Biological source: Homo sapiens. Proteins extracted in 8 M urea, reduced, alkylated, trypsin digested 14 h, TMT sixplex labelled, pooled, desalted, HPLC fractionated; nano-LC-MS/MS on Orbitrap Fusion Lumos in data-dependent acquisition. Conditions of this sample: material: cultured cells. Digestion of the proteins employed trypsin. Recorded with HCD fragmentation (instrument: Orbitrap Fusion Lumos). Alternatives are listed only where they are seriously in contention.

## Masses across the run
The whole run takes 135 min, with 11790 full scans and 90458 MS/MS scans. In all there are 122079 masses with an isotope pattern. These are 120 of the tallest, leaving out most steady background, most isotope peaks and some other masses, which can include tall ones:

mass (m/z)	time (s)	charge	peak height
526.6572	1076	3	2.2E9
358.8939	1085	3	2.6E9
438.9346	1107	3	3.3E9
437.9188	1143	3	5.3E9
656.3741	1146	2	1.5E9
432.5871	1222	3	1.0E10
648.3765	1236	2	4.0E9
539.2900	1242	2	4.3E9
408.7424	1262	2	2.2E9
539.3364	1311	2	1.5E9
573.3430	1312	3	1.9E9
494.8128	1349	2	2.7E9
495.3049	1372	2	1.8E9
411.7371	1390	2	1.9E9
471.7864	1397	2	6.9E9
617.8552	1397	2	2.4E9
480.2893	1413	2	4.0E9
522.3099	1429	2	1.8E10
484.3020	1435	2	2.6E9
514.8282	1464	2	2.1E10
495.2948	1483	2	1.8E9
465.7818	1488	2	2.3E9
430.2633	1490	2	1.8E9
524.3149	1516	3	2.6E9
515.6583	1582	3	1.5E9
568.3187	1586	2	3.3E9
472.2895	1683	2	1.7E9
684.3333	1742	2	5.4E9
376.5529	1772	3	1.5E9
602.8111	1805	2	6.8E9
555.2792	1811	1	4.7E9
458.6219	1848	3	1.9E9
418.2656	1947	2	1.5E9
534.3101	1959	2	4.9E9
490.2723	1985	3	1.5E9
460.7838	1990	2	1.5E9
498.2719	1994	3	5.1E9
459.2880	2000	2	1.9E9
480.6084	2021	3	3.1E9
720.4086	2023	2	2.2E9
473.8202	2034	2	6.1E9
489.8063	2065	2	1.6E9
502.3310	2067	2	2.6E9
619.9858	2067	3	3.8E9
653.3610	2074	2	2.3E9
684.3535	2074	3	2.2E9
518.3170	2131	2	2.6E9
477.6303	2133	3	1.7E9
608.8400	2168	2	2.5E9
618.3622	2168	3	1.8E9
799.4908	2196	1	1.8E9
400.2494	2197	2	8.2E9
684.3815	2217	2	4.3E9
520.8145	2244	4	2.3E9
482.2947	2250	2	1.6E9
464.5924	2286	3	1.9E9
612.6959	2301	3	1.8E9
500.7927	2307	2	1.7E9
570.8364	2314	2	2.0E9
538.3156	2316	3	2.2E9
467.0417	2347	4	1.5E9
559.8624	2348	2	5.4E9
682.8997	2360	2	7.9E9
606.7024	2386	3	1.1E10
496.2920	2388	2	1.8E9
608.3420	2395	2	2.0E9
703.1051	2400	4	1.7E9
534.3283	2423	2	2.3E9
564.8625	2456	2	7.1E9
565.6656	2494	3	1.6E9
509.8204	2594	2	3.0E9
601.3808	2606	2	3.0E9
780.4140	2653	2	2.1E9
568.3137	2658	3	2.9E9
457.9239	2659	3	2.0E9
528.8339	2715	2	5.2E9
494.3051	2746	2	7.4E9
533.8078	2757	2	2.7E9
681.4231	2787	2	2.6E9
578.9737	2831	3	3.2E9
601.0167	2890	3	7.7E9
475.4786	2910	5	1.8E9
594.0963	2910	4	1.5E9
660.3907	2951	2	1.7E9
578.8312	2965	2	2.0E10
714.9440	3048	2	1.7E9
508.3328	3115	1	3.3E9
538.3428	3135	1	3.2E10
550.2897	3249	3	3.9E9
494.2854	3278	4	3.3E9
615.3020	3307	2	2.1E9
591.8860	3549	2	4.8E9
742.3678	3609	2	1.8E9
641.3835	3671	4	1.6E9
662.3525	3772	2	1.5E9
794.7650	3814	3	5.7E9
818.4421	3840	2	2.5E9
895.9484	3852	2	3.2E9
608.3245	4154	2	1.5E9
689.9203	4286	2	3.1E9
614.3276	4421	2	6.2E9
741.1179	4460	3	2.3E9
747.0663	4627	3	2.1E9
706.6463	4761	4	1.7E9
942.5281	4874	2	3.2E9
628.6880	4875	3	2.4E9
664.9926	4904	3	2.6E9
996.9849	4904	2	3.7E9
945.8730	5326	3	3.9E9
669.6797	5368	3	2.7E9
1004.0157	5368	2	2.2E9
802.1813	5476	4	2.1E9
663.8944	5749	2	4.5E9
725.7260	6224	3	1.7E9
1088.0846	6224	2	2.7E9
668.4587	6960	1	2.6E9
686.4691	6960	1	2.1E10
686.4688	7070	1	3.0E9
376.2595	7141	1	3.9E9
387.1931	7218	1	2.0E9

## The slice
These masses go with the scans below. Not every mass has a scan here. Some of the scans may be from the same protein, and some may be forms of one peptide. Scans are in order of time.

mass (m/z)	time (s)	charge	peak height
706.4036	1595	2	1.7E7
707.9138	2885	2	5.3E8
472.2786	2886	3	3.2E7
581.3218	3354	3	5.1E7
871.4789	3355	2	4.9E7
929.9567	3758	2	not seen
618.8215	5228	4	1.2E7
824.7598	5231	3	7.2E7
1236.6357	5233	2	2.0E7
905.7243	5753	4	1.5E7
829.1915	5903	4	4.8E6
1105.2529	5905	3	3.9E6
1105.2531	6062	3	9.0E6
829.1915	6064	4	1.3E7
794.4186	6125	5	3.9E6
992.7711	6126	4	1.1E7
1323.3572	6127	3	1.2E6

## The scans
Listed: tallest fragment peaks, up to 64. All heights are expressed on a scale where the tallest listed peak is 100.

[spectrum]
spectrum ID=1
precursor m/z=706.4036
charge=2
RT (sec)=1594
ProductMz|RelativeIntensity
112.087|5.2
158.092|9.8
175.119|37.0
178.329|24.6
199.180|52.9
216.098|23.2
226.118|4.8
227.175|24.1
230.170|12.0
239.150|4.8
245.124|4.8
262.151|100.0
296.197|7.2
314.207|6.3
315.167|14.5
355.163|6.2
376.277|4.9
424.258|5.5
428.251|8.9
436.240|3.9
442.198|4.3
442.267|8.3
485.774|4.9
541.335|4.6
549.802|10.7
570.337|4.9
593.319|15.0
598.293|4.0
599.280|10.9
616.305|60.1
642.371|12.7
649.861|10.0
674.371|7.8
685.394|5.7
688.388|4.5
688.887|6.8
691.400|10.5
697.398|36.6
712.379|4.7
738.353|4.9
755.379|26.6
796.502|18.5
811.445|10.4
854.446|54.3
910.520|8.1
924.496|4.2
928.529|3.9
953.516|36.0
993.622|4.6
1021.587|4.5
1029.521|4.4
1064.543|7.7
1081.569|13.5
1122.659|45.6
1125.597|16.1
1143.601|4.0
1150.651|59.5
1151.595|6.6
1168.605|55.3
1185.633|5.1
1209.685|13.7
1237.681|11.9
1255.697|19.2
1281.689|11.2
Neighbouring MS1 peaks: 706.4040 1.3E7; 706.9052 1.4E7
Possible sequences:
* LLSQVVRPQESR [99%]
Source protein: Zinc finger CCCH domain-containing protein 13 (ZC3H13, Q5T200)
Ions assigned: Imm-R-NH3 at 112.087; y1-NH3 at 158.092; y1 at 175.119; a2 at 199.180; internal SQ at 216.098; internal PQ at 226.118; b2 at 227.175; y2-NH3 at 245.124; y2 at 262.151; b3-H2O at 296.197; b3 at 314.207; internal SQV at 315.167; internal PQE at 355.163; b4-H2O at 424.258; internal LSQV at 428.251; y7(2+) at 436.240; b4 at 442.267; y8(2+) at 485.774; b5 at 541.335; y9(2+) at 549.802; y10(2+) at 593.319; y5-H2O at 598.293; y5-NH3 at 599.280; y5 at 616.305; y11(2+) at 649.861; precursor-H2O(2+) at 697.398; y6-NH3 at 755.379; b7 at 796.502; y7-NH3 at 854.446; y8-NH3 at 953.516; y9-NH3 at 1081.569; a10 at 1122.659; b10 at 1150.651; y10-NH3 at 1168.605; y10 at 1185.633; b11 at 1237.681; y11-NH3 at 1281.689

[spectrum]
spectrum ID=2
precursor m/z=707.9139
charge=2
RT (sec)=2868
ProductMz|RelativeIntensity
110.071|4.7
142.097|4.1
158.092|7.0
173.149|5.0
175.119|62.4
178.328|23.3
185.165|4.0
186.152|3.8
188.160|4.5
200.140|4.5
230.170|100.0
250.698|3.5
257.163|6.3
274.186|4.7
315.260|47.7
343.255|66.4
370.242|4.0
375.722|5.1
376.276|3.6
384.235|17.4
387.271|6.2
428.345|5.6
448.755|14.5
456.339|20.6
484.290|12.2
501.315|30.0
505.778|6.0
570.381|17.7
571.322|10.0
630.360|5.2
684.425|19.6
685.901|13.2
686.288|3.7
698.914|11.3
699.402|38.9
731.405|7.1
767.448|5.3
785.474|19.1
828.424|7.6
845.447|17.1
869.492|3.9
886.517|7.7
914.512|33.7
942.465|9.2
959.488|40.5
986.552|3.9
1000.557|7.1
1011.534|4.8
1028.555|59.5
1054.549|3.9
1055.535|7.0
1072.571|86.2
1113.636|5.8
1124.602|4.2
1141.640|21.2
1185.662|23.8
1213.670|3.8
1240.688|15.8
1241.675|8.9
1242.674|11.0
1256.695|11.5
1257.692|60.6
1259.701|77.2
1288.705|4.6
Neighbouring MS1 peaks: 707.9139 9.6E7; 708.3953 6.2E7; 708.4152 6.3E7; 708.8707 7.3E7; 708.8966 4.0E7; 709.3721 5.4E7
Possible sequences:
* (tmt)-IINNTENLVR [99%]
Source protein: Phosphoserine aminotransferase (PSAT1, Q9Y617)
Ions assigned: y1-NH3 at 158.092; y1 at 175.119; intact tag at 230.170; y2-NH3 at 257.163; y2 at 274.186; a1 at 315.260; b1 at 343.255; y3-NH3 at 370.242; y3 at 387.271; a2 at 428.345; b2 at 456.339; y4-NH3 at 484.290; y4 at 501.315; b3 at 570.381; y5 at 630.360; b4 at 684.425; precursor-H2O(2+) at 698.914; precursor-NH3(2+) at 699.402; y6 at 731.405; b5 at 785.474; y7-NH3 at 828.424; y7 at 845.447; a6 at 886.517; b6 at 914.512; y8-NH3 at 942.465; y8 at 959.488; a7 at 1000.557; b7-NH3 at 1011.534; b7 at 1028.555; y9-NH3 at 1055.535; y9 at 1072.571; b8-NH3 at 1124.602; b8 at 1141.640

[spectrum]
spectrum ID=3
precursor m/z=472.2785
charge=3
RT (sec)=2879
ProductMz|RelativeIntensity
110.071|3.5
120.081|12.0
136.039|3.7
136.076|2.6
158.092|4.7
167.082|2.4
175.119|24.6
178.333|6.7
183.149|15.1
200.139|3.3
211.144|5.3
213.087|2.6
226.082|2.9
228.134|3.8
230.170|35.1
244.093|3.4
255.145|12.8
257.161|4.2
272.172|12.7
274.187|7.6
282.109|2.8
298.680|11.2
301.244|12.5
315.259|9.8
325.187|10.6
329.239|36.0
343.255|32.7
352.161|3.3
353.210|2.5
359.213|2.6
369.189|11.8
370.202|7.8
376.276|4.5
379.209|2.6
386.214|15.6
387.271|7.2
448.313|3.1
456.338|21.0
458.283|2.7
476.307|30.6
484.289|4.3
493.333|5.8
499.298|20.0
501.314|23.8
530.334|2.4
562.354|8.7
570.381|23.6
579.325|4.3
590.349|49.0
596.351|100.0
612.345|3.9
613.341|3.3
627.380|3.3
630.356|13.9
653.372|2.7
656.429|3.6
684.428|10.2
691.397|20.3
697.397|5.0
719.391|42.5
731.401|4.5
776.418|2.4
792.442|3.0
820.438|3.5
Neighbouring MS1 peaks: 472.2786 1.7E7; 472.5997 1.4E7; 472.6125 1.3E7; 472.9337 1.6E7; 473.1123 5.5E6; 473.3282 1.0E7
The same neutral mass as scan 2, in a different charge state and at about the same time. The peaks in common include scan 2's b3, b4, y1, y2, y3, y4, y5 and y6.
Possible sequences:
* (tmt)-IINNTENLVR [99%]
Source protein: Phosphoserine aminotransferase (PSAT1, Q9Y617)
Ions assigned: y1-NH3 at 158.092; y1 at 175.119; intact tag at 230.170; y2-NH3 at 257.161; y2 at 274.187; a1 at 315.259; b1 at 343.255; y3 at 387.271; b2 at 456.338; y4-NH3 at 484.289; y4 at 501.314; b3 at 570.381; y5-H2O at 612.345; y5 at 630.356; a4 at 656.429; b4 at 684.428; y6 at 731.401

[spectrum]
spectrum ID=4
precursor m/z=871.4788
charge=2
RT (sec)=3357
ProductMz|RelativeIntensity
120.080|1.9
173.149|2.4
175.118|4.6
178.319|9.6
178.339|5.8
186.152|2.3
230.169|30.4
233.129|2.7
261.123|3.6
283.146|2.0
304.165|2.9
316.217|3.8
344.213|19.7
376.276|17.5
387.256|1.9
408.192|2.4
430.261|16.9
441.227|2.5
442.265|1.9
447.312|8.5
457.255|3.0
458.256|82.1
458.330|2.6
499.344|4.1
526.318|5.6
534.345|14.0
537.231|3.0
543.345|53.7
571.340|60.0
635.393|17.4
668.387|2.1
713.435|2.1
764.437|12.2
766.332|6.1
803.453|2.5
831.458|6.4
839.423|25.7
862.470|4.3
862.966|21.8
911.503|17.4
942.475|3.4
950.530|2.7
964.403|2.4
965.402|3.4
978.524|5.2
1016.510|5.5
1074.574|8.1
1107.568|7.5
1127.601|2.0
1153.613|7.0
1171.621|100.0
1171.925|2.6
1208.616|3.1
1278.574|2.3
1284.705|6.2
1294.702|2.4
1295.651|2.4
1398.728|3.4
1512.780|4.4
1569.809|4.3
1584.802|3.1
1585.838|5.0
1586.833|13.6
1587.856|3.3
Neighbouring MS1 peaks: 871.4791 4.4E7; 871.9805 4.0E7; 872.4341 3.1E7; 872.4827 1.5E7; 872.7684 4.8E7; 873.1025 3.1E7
Possible sequences:
* (tmt)-NNIPYFETSAK(tmt) [99%]
Source protein: Ras-related protein Rab-7a (RAB7A, P51149)
Ions assigned: Imm-F at 120.080; intact tag at 230.169; internal PY-CO at 233.129; internal PY at 261.123; a1 at 316.217; b1 at 344.213; y1 at 376.276; internal PYF at 408.192; a2 at 430.261; b2-NH3 at 441.227; y2 at 447.312; b2 at 458.256; y3 at 534.345; internal PYFE at 537.231; a3 at 543.345; b3 at 571.340; y4 at 635.393; b4 at 668.387; y5 at 764.437; b5 at 831.458; precursor-H2O(2+) at 862.470; precursor-NH3(2+) at 862.966; y6 at 911.503; a6 at 950.530; b6 at 978.524; y7 at 1074.574; b7 at 1107.568; y8-H2O at 1153.613; y8 at 1171.621; b8 at 1208.616; y9 at 1284.705; b9 at 1295.651

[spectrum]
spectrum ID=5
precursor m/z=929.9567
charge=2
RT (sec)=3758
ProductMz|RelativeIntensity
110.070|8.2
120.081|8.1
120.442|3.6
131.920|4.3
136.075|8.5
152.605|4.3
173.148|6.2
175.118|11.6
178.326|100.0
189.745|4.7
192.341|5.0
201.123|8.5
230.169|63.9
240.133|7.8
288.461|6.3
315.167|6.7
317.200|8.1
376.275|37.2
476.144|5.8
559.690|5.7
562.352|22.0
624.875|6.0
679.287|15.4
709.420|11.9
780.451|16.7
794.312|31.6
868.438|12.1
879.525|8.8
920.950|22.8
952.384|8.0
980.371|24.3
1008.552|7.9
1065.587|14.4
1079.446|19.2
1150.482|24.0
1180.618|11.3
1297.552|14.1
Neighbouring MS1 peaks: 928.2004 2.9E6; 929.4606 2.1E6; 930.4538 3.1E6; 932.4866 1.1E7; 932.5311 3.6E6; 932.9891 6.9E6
Possible sequences:
* (tmt)-SC(cam)SDDGEVAFWK(tmt) [99%]
Source protein: Probable cytosolic iron-sulfur protein assembly protein CIAO1 (CIAO1, O76071)
Ions assigned: Imm-F at 120.081; intact tag at 230.169; b1 at 317.200; y1 at 376.275; y2 at 562.352; b4 at 679.287; y3 at 709.420; y4 at 780.451; b5 at 794.312; y5 at 879.525; precursor-H2O(2+) at 920.950; a7 at 952.384; b7 at 980.371; y7 at 1065.587; b8 at 1079.446; b9 at 1150.482; y8 at 1180.618; b10 at 1297.552

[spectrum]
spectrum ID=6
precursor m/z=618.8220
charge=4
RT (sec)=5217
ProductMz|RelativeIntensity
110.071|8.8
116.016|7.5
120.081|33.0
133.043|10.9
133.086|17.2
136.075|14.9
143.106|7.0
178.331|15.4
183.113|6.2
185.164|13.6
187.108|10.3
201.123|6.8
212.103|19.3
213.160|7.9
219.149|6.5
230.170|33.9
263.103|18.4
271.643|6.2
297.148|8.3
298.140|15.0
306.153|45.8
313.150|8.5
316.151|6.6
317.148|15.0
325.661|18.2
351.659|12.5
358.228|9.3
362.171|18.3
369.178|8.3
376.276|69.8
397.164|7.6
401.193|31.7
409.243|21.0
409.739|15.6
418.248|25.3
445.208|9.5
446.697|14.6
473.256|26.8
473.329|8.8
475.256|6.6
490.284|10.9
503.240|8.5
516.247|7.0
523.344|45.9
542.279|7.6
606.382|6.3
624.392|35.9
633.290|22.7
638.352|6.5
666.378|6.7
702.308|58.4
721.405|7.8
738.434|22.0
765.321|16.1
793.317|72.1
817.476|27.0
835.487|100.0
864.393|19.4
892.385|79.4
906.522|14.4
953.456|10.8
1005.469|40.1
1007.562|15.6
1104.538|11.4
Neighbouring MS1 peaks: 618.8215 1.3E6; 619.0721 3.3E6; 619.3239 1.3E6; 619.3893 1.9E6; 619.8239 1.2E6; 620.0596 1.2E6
Possible sequences:
* (tmt)-GADC(cam)C(cam)VLVFDVTAPNTFK(tmt) [99%]
Source protein: Ras-related protein Rab-7a (RAB7A, P51149)
Ions assigned: Imm-F at 120.081; Imm-C(cam) at 133.043; internal VT-H2O at 183.113; internal VL-CO at 185.164; internal VT at 201.123; internal PN at 212.103; internal VL at 213.160; intact tag at 230.170; internal FD at 263.103; internal DVT-H2O at 298.140; internal PNT at 313.150; internal DVT at 316.151; b2 at 358.228; internal VFD at 362.171; y1 at 376.276; y5-H2O(2+) at 409.243; y5(2+) at 418.248; b3 at 473.256; internal LVFD at 475.256; y2 at 523.344; y3-H2O at 606.382; y3 at 624.392; b4 at 633.290; y4-NH3 at 721.405; y4 at 738.434; a5 at 765.321; b5 at 793.317; y5-H2O at 817.476; y5 at 835.487; a6 at 864.393; b6 at 892.385; y6 at 906.522; b7 at 1005.469; b8 at 1104.538

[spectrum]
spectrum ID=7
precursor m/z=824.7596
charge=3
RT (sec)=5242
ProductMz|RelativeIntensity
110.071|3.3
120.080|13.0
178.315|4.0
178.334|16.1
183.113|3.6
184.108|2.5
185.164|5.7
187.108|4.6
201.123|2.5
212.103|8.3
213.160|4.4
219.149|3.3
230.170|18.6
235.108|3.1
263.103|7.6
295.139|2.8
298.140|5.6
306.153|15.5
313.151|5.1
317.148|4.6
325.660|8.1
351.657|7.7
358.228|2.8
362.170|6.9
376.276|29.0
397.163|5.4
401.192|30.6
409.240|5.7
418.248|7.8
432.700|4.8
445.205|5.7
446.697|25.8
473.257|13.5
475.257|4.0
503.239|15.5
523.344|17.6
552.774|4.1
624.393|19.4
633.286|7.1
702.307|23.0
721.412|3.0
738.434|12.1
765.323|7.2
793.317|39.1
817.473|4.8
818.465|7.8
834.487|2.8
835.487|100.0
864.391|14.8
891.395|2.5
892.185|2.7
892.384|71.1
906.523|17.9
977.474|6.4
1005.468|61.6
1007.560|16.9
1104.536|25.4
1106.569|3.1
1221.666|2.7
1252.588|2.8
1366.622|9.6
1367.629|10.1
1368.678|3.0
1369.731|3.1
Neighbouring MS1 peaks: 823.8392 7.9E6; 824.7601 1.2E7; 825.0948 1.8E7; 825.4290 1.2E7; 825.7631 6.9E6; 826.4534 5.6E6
Same neutral mass as scan 6, in a different charge state and at about the same time. The peaks in common include scan 6's b8, y1, y2, y3, y4, y5, y5(2+) and y6.
Possible sequences:
* (tmt)-GADC(cam)C(cam)VLVFDVTAPNTFK(tmt) [99%]
Source protein: Ras-related protein Rab-7a (RAB7A, P51149)
Ions assigned: Imm-F at 120.080; internal VT-H2O at 183.113; internal PN-CO at 184.108; internal VL-CO at 185.164; internal VT at 201.123; internal PN at 212.103; internal VL at 213.160; intact tag at 230.170; internal FD-CO at 235.108; internal FD at 263.103; internal PNT-H2O at 295.139; internal PNT at 313.151; b2 at 358.228; internal VFD at 362.170; y1 at 376.276; y5-H2O(2+) at 409.240; y5(2+) at 418.248; b3 at 473.257; internal LVFD at 475.257; y2 at 523.344; y3 at 624.393; b4 at 633.286; y4-NH3 at 721.412; y4 at 738.434; a5 at 765.323; b5 at 793.317; y5-H2O at 817.473; y5-NH3 at 818.465; y5 at 835.487; a6 at 864.391; b6 at 892.384; y6 at 906.523; a7 at 977.474; b7 at 1005.468; b8 at 1104.536; y9 at 1221.666; b10 at 1366.622; b10 isotope at 1367.629

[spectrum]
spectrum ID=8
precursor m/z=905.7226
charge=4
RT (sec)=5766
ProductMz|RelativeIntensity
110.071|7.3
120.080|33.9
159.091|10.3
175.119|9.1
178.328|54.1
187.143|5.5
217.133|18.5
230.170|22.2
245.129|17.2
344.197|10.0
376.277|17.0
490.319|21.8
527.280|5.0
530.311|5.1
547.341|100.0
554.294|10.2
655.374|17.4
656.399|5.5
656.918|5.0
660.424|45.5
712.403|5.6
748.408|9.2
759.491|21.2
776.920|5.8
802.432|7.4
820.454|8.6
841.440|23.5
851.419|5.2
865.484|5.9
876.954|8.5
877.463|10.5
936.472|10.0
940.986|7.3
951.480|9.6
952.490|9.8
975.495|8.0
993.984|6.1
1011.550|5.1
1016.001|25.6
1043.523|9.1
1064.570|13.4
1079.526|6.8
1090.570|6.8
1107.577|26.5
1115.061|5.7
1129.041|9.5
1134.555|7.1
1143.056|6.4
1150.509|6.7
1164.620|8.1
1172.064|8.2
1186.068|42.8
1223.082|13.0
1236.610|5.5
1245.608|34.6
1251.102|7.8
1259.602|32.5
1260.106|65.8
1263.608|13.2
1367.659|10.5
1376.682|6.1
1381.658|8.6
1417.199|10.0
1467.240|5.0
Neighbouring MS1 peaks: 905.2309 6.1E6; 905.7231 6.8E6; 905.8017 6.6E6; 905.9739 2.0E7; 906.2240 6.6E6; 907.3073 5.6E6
Possible sequences:
* TLDSWRDEFLIQASPRDPENFPFVVLGNK(tmt) [90%]
Source protein: Ras-related protein Rab-7a (RAB7A, P51149)
Ions assigned: Imm-F at 120.080; Imm-W at 159.091; a2 at 187.143; internal FP-CO at 217.133; intact tag at 230.170; internal FP at 245.129; internal PFV at 344.197; y1 at 376.277; y2 at 490.319; y3-NH3 at 530.311; y3 at 547.341; y4 at 660.424; y5 at 759.491; b17(2+) at 1016.001; b19(2+) at 1129.041; b9 at 1150.509; b20(2+) at 1186.068; b21-NH3(2+) at 1251.102; b21(2+) at 1259.602; b21(2+) isotope at 1260.106; b10 at 1263.608; b11 at 1376.682; b23(2+) at 1381.658

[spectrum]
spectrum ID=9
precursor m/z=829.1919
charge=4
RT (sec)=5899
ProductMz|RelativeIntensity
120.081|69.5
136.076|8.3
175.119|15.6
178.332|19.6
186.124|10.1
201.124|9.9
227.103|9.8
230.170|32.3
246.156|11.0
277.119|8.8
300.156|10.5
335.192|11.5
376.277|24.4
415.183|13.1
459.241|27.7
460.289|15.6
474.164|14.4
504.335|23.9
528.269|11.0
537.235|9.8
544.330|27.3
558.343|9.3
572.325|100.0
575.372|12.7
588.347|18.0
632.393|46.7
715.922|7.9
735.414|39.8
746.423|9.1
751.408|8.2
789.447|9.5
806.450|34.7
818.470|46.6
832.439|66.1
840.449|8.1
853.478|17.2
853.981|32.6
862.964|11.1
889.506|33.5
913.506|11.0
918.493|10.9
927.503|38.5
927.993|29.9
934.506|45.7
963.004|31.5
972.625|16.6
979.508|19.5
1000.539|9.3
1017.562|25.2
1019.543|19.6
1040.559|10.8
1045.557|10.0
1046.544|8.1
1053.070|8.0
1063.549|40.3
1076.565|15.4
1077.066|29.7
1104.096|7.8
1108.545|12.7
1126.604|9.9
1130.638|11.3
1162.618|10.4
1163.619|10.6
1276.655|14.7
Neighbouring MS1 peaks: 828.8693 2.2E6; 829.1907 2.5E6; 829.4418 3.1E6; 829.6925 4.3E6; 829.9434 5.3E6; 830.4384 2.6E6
Possible sequences:
* (tmt)-N(deam)NIPYFETSAK(tmt)EAINVEQAFQTIAR [50%]
* (tmt)-NN(deam)IPYFETSAK(tmt)EAINVEQAFQTIAR [45%]
Source protein: Ras-related protein Rab-7a (RAB7A, P51149)
Ions assigned for the first candidate: Imm-F at 120.081; Imm-Y at 136.076; y1 at 175.119; intact tag at 230.170; y2 at 246.156; internal FE at 277.119; b2 at 459.241; y4 at 460.289; internal PYFE at 537.235; a3 at 544.330; internal AK(tmt)E at 558.343; b3 at 572.325; y5 at 588.347; y6 at 735.414; y7 at 806.450; b5 at 832.439; b11(2+) at 862.964; b12-H2O(2+) at 918.493; y8 at 934.506; b13(2+) at 963.004; b6 at 979.508; b14(2+) at 1019.543; y17(2+) at 1053.070; y9 at 1063.549; b15(2+) at 1076.565; b15(2+) isotope at 1077.066; b7 at 1108.545; y10 at 1162.618; y10 isotope at 1163.619; y11 at 1276.655

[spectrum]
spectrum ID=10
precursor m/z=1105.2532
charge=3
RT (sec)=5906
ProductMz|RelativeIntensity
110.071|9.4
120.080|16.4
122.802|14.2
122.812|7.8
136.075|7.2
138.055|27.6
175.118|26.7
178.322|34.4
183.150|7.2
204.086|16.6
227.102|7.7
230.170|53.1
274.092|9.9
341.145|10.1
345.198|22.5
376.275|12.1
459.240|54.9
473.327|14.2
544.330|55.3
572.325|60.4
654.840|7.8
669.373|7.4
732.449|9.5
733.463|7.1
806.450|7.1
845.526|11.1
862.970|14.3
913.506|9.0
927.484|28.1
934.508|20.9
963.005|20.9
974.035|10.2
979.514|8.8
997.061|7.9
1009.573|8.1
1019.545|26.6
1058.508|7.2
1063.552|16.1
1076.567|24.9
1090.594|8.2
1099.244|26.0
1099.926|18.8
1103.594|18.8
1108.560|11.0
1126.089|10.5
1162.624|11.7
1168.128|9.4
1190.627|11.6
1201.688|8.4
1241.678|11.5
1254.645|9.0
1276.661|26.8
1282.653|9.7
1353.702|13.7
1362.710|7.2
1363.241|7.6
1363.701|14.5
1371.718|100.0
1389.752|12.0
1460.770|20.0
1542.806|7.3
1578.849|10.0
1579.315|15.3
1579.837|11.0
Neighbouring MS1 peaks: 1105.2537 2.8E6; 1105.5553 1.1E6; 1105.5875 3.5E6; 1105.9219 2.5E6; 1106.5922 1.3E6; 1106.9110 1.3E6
Possible sequences:
* (tmt)-N(deam)NIPYFETSAK(tmt)EAINVEQAFQTIAR [95%]
Source protein: Ras-related protein Rab-7a (RAB7A, P51149)
Ions assigned: Imm-F at 120.080; Imm-Y at 136.075; y1 at 175.118; intact tag at 230.170; b1 at 345.198; b2 at 459.240; a3 at 544.330; b3 at 572.325; b4 at 669.373; y7 at 806.450; b11(2+) at 862.970; b12(2+) at 927.484; y8 at 934.508; b13(2+) at 963.005; y15(2+) at 974.035; b6 at 979.514; y16(2+) at 1009.573; b14(2+) at 1019.545; y9 at 1063.552; b15(2+) at 1076.567; precursor-H2O(3+) at 1099.244; y18(2+) at 1103.594; b7 at 1108.560; b16(2+) at 1126.089; y10 at 1162.624; y19(2+) at 1168.128; b17(2+) at 1190.627; y20(2+) at 1241.678; b18(2+) at 1254.645; y11 at 1276.661; y22-H2O(2+) at 1362.710; b20(2+) at 1363.701; y22(2+) at 1371.718; y12 at 1389.752; y13 at 1460.770

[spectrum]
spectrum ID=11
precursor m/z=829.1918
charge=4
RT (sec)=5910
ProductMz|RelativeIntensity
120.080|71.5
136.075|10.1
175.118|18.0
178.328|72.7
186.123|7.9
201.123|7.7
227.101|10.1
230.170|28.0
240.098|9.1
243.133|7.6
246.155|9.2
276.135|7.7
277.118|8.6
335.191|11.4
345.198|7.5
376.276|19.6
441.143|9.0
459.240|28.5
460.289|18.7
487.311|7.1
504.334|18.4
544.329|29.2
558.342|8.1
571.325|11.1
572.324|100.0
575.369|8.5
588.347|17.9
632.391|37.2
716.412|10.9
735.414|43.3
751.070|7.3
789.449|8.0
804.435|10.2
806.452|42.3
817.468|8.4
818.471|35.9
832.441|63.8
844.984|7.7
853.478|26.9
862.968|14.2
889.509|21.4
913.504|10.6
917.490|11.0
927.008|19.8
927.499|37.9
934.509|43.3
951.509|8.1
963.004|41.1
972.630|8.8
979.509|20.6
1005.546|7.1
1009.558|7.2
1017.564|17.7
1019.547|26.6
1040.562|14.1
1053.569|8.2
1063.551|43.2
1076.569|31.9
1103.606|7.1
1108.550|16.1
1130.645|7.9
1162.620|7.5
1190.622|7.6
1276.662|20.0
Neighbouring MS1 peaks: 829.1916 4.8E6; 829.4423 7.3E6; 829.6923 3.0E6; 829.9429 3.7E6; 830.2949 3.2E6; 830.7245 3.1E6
Same neutral mass as scan 10, at another charge and at about the same time. The peaks in common include that scan's y1, y7, y8, y9, y10, y11, y16(2+) and y18(2+).
Possible sequences:
* (tmt)-N(deam)NIPYFETSAK(tmt)EAINVEQAFQTIAR [90%]
* (tmt)-NN(deam)IPYFETSAK(tmt)EAINVEQAFQTIAR [5%]
Source protein: Ras-related protein Rab-7a (RAB7A, P51149)
Ions assigned for the first candidate: Imm-F at 120.080; Imm-Y at 136.075; y1 at 175.118; intact tag at 230.170; y2 at 246.155; internal FQ at 276.135; internal FE at 277.118; b1 at 345.198; b2 at 459.240; y4 at 460.289; internal K(tmt)E at 487.311; a3 at 544.329; internal AK(tmt)E at 558.342; y5-NH3 at 571.325; b3 at 572.324; y5 at 588.347; y6 at 735.414; y7 at 806.452; b5 at 832.441; b11(2+) at 862.968; y8-NH3 at 917.490; y8 at 934.509; a6 at 951.509; b13(2+) at 963.004; b6 at 979.509; y16(2+) at 1009.558; b14(2+) at 1019.547; y9 at 1063.551; b15(2+) at 1076.569; y18(2+) at 1103.606; b7 at 1108.550; y10 at 1162.620; b17(2+) at 1190.622; y11 at 1276.662

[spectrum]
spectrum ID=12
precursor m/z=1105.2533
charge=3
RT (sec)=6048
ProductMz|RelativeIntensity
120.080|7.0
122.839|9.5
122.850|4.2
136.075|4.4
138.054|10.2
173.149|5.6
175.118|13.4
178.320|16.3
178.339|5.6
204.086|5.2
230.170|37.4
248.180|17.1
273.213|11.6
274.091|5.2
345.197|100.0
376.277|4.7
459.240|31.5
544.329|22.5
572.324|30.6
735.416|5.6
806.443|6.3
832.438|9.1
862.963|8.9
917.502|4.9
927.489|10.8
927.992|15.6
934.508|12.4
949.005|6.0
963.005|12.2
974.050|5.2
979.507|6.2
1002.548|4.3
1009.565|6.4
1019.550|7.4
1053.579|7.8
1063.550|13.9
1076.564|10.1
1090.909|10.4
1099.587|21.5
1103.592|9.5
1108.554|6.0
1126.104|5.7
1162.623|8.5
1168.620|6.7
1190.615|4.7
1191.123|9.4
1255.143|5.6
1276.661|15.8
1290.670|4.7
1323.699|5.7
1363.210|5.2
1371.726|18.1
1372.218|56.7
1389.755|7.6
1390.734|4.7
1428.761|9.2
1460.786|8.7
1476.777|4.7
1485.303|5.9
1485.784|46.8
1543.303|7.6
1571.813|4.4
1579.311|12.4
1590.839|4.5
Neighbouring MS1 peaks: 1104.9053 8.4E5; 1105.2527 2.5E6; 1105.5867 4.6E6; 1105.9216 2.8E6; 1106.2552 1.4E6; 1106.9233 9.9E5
Same neutral mass as scan 11, at another charge, but 2 min later. The peaks in common include scan 11's y6, y7, y8, y9, y10, y11, y16(2+) and y18(2+).
Possible sequences:
* (tmt)-N(deam)NIPYFETSAK(tmt)EAINVEQAFQTIAR [98%]
Source protein: Ras-related protein Rab-7a (RAB7A, P51149)
Ions assigned: Imm-F at 120.080; Imm-Y at 136.075; y1 at 175.118; intact tag at 230.170; b1 at 345.197; b2 at 459.240; a3 at 544.329; b3 at 572.324; y6 at 735.416; y7 at 806.443; b5 at 832.438; b11(2+) at 862.963; b12(2+) at 927.489; b12(2+) isotope at 927.992; y8 at 934.508; b13(2+) at 963.005; y15(2+) at 974.050; b6 at 979.507; y16(2+) at 1009.565; b14(2+) at 1019.550; y9 at 1063.550; b15(2+) at 1076.564; precursor-NH3(3+) at 1099.587; y18(2+) at 1103.592; b7 at 1108.554; b16(2+) at 1126.104; y10 at 1162.623; b17(2+) at 1190.615; b17(2+) isotope at 1191.123; y11 at 1276.661; y22-NH3(2+) at 1363.210; y22(2+) at 1371.726; y22(2+) isotope at 1372.218; y12 at 1389.755; y13 at 1460.786; y24-NH3(2+) at 1476.777; y24(2+) at 1485.303; y14-H2O at 1571.813

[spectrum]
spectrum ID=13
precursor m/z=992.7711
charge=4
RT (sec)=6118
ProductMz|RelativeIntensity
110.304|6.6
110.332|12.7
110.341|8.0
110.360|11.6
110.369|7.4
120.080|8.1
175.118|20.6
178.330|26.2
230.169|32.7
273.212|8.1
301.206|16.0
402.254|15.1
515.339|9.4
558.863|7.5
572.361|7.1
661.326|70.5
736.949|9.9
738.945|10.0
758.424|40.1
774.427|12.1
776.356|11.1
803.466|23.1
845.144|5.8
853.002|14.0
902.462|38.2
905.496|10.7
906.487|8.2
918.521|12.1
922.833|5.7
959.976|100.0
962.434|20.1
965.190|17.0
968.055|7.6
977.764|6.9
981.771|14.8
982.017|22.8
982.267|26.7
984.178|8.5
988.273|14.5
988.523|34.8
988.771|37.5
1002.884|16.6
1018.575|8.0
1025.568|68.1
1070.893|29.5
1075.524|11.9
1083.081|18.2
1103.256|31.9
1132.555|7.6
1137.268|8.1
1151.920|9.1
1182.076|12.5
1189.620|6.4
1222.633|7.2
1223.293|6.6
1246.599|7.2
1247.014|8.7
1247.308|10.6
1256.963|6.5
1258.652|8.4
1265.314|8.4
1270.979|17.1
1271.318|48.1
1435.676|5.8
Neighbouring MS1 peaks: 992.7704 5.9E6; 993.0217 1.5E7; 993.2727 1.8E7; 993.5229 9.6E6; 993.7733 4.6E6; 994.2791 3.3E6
Possible sequences:
* (tmt)-ATIGADFLTK(tmt)EVMVDDRLVTMQIWDTAGQER [99%]
Source protein: Ras-related protein Rab-7a (RAB7A, P51149)
Ions assigned: Imm-F at 120.080; y1 at 175.118; intact tag at 230.169; a1 at 273.212; b1 at 301.206; b2 at 402.254; b3 at 515.339; b4 at 572.361; y6 at 661.326; b10(2+) at 738.945; b6 at 758.424; b17(3+) at 774.427; y7 at 776.356; b11(2+) at 803.466; b19(3+) at 845.144; b12(2+) at 853.002; y15(2+) at 902.462; b7 at 905.496; b13(2+) at 918.521; y16(2+) at 959.976; y8 at 962.434; b22(3+) at 965.190; b14(2+) at 968.055; y23(3+) at 984.178; precursor-H2O(4+) at 988.273; precursor-NH3(4+) at 988.523; precursor-NH3(4+) isotope at 988.771; b23(3+) at 1002.884; b8 at 1018.575; b15(2+) at 1025.568; y25(3+) at 1070.893; y9 at 1075.524; b16(2+) at 1083.081; b25(3+) at 1103.256; y28(3+) at 1151.920; y20(2+) at 1182.076; y29(3+) at 1189.620; y30(3+) at 1223.293; y21(2+) at 1246.599; b30(3+) at 1265.314; y12 at 1435.676

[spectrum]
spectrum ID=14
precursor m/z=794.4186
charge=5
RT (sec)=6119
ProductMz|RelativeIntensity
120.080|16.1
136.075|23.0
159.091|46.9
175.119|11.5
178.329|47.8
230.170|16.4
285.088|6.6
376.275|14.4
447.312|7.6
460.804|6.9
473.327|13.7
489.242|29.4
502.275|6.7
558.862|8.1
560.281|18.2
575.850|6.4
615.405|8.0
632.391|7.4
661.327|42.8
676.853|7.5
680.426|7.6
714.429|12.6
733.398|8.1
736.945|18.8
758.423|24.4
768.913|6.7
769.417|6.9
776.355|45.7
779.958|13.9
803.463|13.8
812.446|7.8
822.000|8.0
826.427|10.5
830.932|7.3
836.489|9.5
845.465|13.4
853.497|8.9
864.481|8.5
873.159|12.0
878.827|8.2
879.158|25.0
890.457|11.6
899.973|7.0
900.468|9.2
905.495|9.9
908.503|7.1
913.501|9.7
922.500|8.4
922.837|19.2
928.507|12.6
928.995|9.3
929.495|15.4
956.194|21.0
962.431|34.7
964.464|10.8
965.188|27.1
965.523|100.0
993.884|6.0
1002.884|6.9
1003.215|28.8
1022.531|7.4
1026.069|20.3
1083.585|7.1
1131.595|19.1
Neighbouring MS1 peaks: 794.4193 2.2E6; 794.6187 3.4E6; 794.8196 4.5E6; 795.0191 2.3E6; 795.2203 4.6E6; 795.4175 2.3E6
Same neutral mass as scan 13, at another charge and at about the same time. Recurring here: that scan's b7, b11(2+), b22(3+), b23(3+), y1, y6, y7 and y8.
Possible sequences:
* (tmt)-ATIGADFLTK(tmt)EVMVDDRLVTMQIWDTAGQER [90%]
Source protein: Ras-related protein Rab-7a (RAB7A, P51149)
Ions assigned: Imm-F at 120.080; Imm-W at 159.091; y1 at 175.119; intact tag at 230.170; y4 at 489.242; y5 at 560.281; y6 at 661.327; b6 at 758.423; y7 at 776.355; b11(2+) at 803.463; b20(3+) at 878.827; b20(3+) isotope at 879.158; b7 at 905.495; b21(3+) at 922.500; b21(3+) isotope at 922.837; y8 at 962.431; b22(3+) at 965.188; b23(3+) at 1002.884

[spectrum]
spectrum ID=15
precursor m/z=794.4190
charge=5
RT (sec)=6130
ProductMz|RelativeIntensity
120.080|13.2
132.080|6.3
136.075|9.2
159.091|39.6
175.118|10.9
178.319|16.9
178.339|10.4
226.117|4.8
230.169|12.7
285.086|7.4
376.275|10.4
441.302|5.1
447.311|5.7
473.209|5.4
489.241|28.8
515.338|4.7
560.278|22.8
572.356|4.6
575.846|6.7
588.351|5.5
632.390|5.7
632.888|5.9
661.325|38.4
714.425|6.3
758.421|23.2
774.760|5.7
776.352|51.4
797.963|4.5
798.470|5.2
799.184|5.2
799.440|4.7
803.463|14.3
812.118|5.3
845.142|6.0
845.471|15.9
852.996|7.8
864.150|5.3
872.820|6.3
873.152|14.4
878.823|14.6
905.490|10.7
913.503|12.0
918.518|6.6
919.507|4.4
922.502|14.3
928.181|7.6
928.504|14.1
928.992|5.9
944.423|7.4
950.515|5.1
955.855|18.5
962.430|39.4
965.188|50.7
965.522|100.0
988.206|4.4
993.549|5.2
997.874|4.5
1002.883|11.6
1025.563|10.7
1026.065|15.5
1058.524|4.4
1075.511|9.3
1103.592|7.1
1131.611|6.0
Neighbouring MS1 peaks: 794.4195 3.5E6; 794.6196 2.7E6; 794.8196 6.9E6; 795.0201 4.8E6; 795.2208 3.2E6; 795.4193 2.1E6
The same precursor as scan 14 and at about the same time. Shared peaks include scan 14's b22(3+), b23(3+), y1, y4, y5, y6, y7 and y8.
Possible sequences:
* (tmt)-ATIGADFLTK(tmt)EVMVDDRLVTMQIWDTAGQER [99%]
Source protein: Ras-related protein Rab-7a (RAB7A, P51149)
Ions assigned: Imm-F at 120.080; Imm-W at 159.091; y1 at 175.118; intact tag at 230.169; y8-NH3(2+) at 473.209; y4 at 489.241; b3 at 515.338; y5 at 560.278; b4 at 572.356; internal TK(tmt)E at 588.351; y6 at 661.325; b6 at 758.421; y7 at 776.352; b11(2+) at 803.463; b18(3+) at 812.118; b19(3+) at 845.142; b19(3+) isotope at 845.471; b12(2+) at 852.996; b20(3+) at 878.823; b7 at 905.490; b13(2+) at 918.518; b21(3+) at 922.502; y8-H2O at 944.423; y8 at 962.430; b22(3+) at 965.188; b22(3+) isotope at 965.522; b23(3+) at 1002.883; b15(2+) at 1025.563; b15(2+) isotope at 1026.065; y9 at 1075.511

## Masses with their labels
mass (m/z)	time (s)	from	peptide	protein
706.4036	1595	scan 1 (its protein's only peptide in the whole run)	LLSQVVRPQESR	ZC3H13 (rests on one peptide)
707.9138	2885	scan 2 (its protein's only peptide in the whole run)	(tmt)-IINNTENLVR	PSAT1 (rests on one peptide)
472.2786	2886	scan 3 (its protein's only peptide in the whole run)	(tmt)-IINNTENLVR	PSAT1 (rests on one peptide)
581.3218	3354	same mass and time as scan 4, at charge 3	(tmt)-NNIPYFETSAK(tmt)	RAB7A
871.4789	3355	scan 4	(tmt)-NNIPYFETSAK(tmt)	RAB7A
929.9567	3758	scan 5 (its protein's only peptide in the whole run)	(tmt)-SC(cam)SDDGEVAFWK(tmt)	CIAO1 (rests on one peptide)
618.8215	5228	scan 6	(tmt)-GADC(cam)C(cam)VLVFDVTAPNTFK(tmt)	RAB7A
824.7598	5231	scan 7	(tmt)-GADC(cam)C(cam)VLVFDVTAPNTFK(tmt)	RAB7A
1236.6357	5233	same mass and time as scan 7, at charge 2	(tmt)-GADC(cam)C(cam)VLVFDVTAPNTFK(tmt)	RAB7A
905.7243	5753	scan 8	TLDSWRDEFLIQASPRDPENFPFVVLGNK(tmt)	RAB7A
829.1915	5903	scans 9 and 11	(tmt)-N(deam)NIPYFETSAK(tmt)EAINVEQAFQTIAR (site uncertain)	RAB7A
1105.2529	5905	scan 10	(tmt)-N(deam)NIPYFETSAK(tmt)EAINVEQAFQTIAR	RAB7A
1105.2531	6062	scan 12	(tmt)-N(deam)NIPYFETSAK(tmt)EAINVEQAFQTIAR	RAB7A
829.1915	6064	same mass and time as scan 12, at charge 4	(tmt)-N(deam)NIPYFETSAK(tmt)EAINVEQAFQTIAR	RAB7A
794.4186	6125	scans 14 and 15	(tmt)-ATIGADFLTK(tmt)EVMVDDRLVTMQIWDTAGQER	RAB7A
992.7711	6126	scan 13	(tmt)-ATIGADFLTK(tmt)EVMVDDRLVTMQIWDTAGQER	RAB7A
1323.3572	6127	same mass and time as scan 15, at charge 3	(tmt)-ATIGADFLTK(tmt)EVMVDDRLVTMQIWDTAGQER	RAB7A

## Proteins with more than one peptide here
- Scans 4, 6, 7, 8, 9, 10, 11, 12, 13, 14 and 15: 5 peptides of Ras-related protein Rab-7a (RAB7A, P51149). These scans cover residues 39-69, 80-126 and 147-171 of its 207 residues.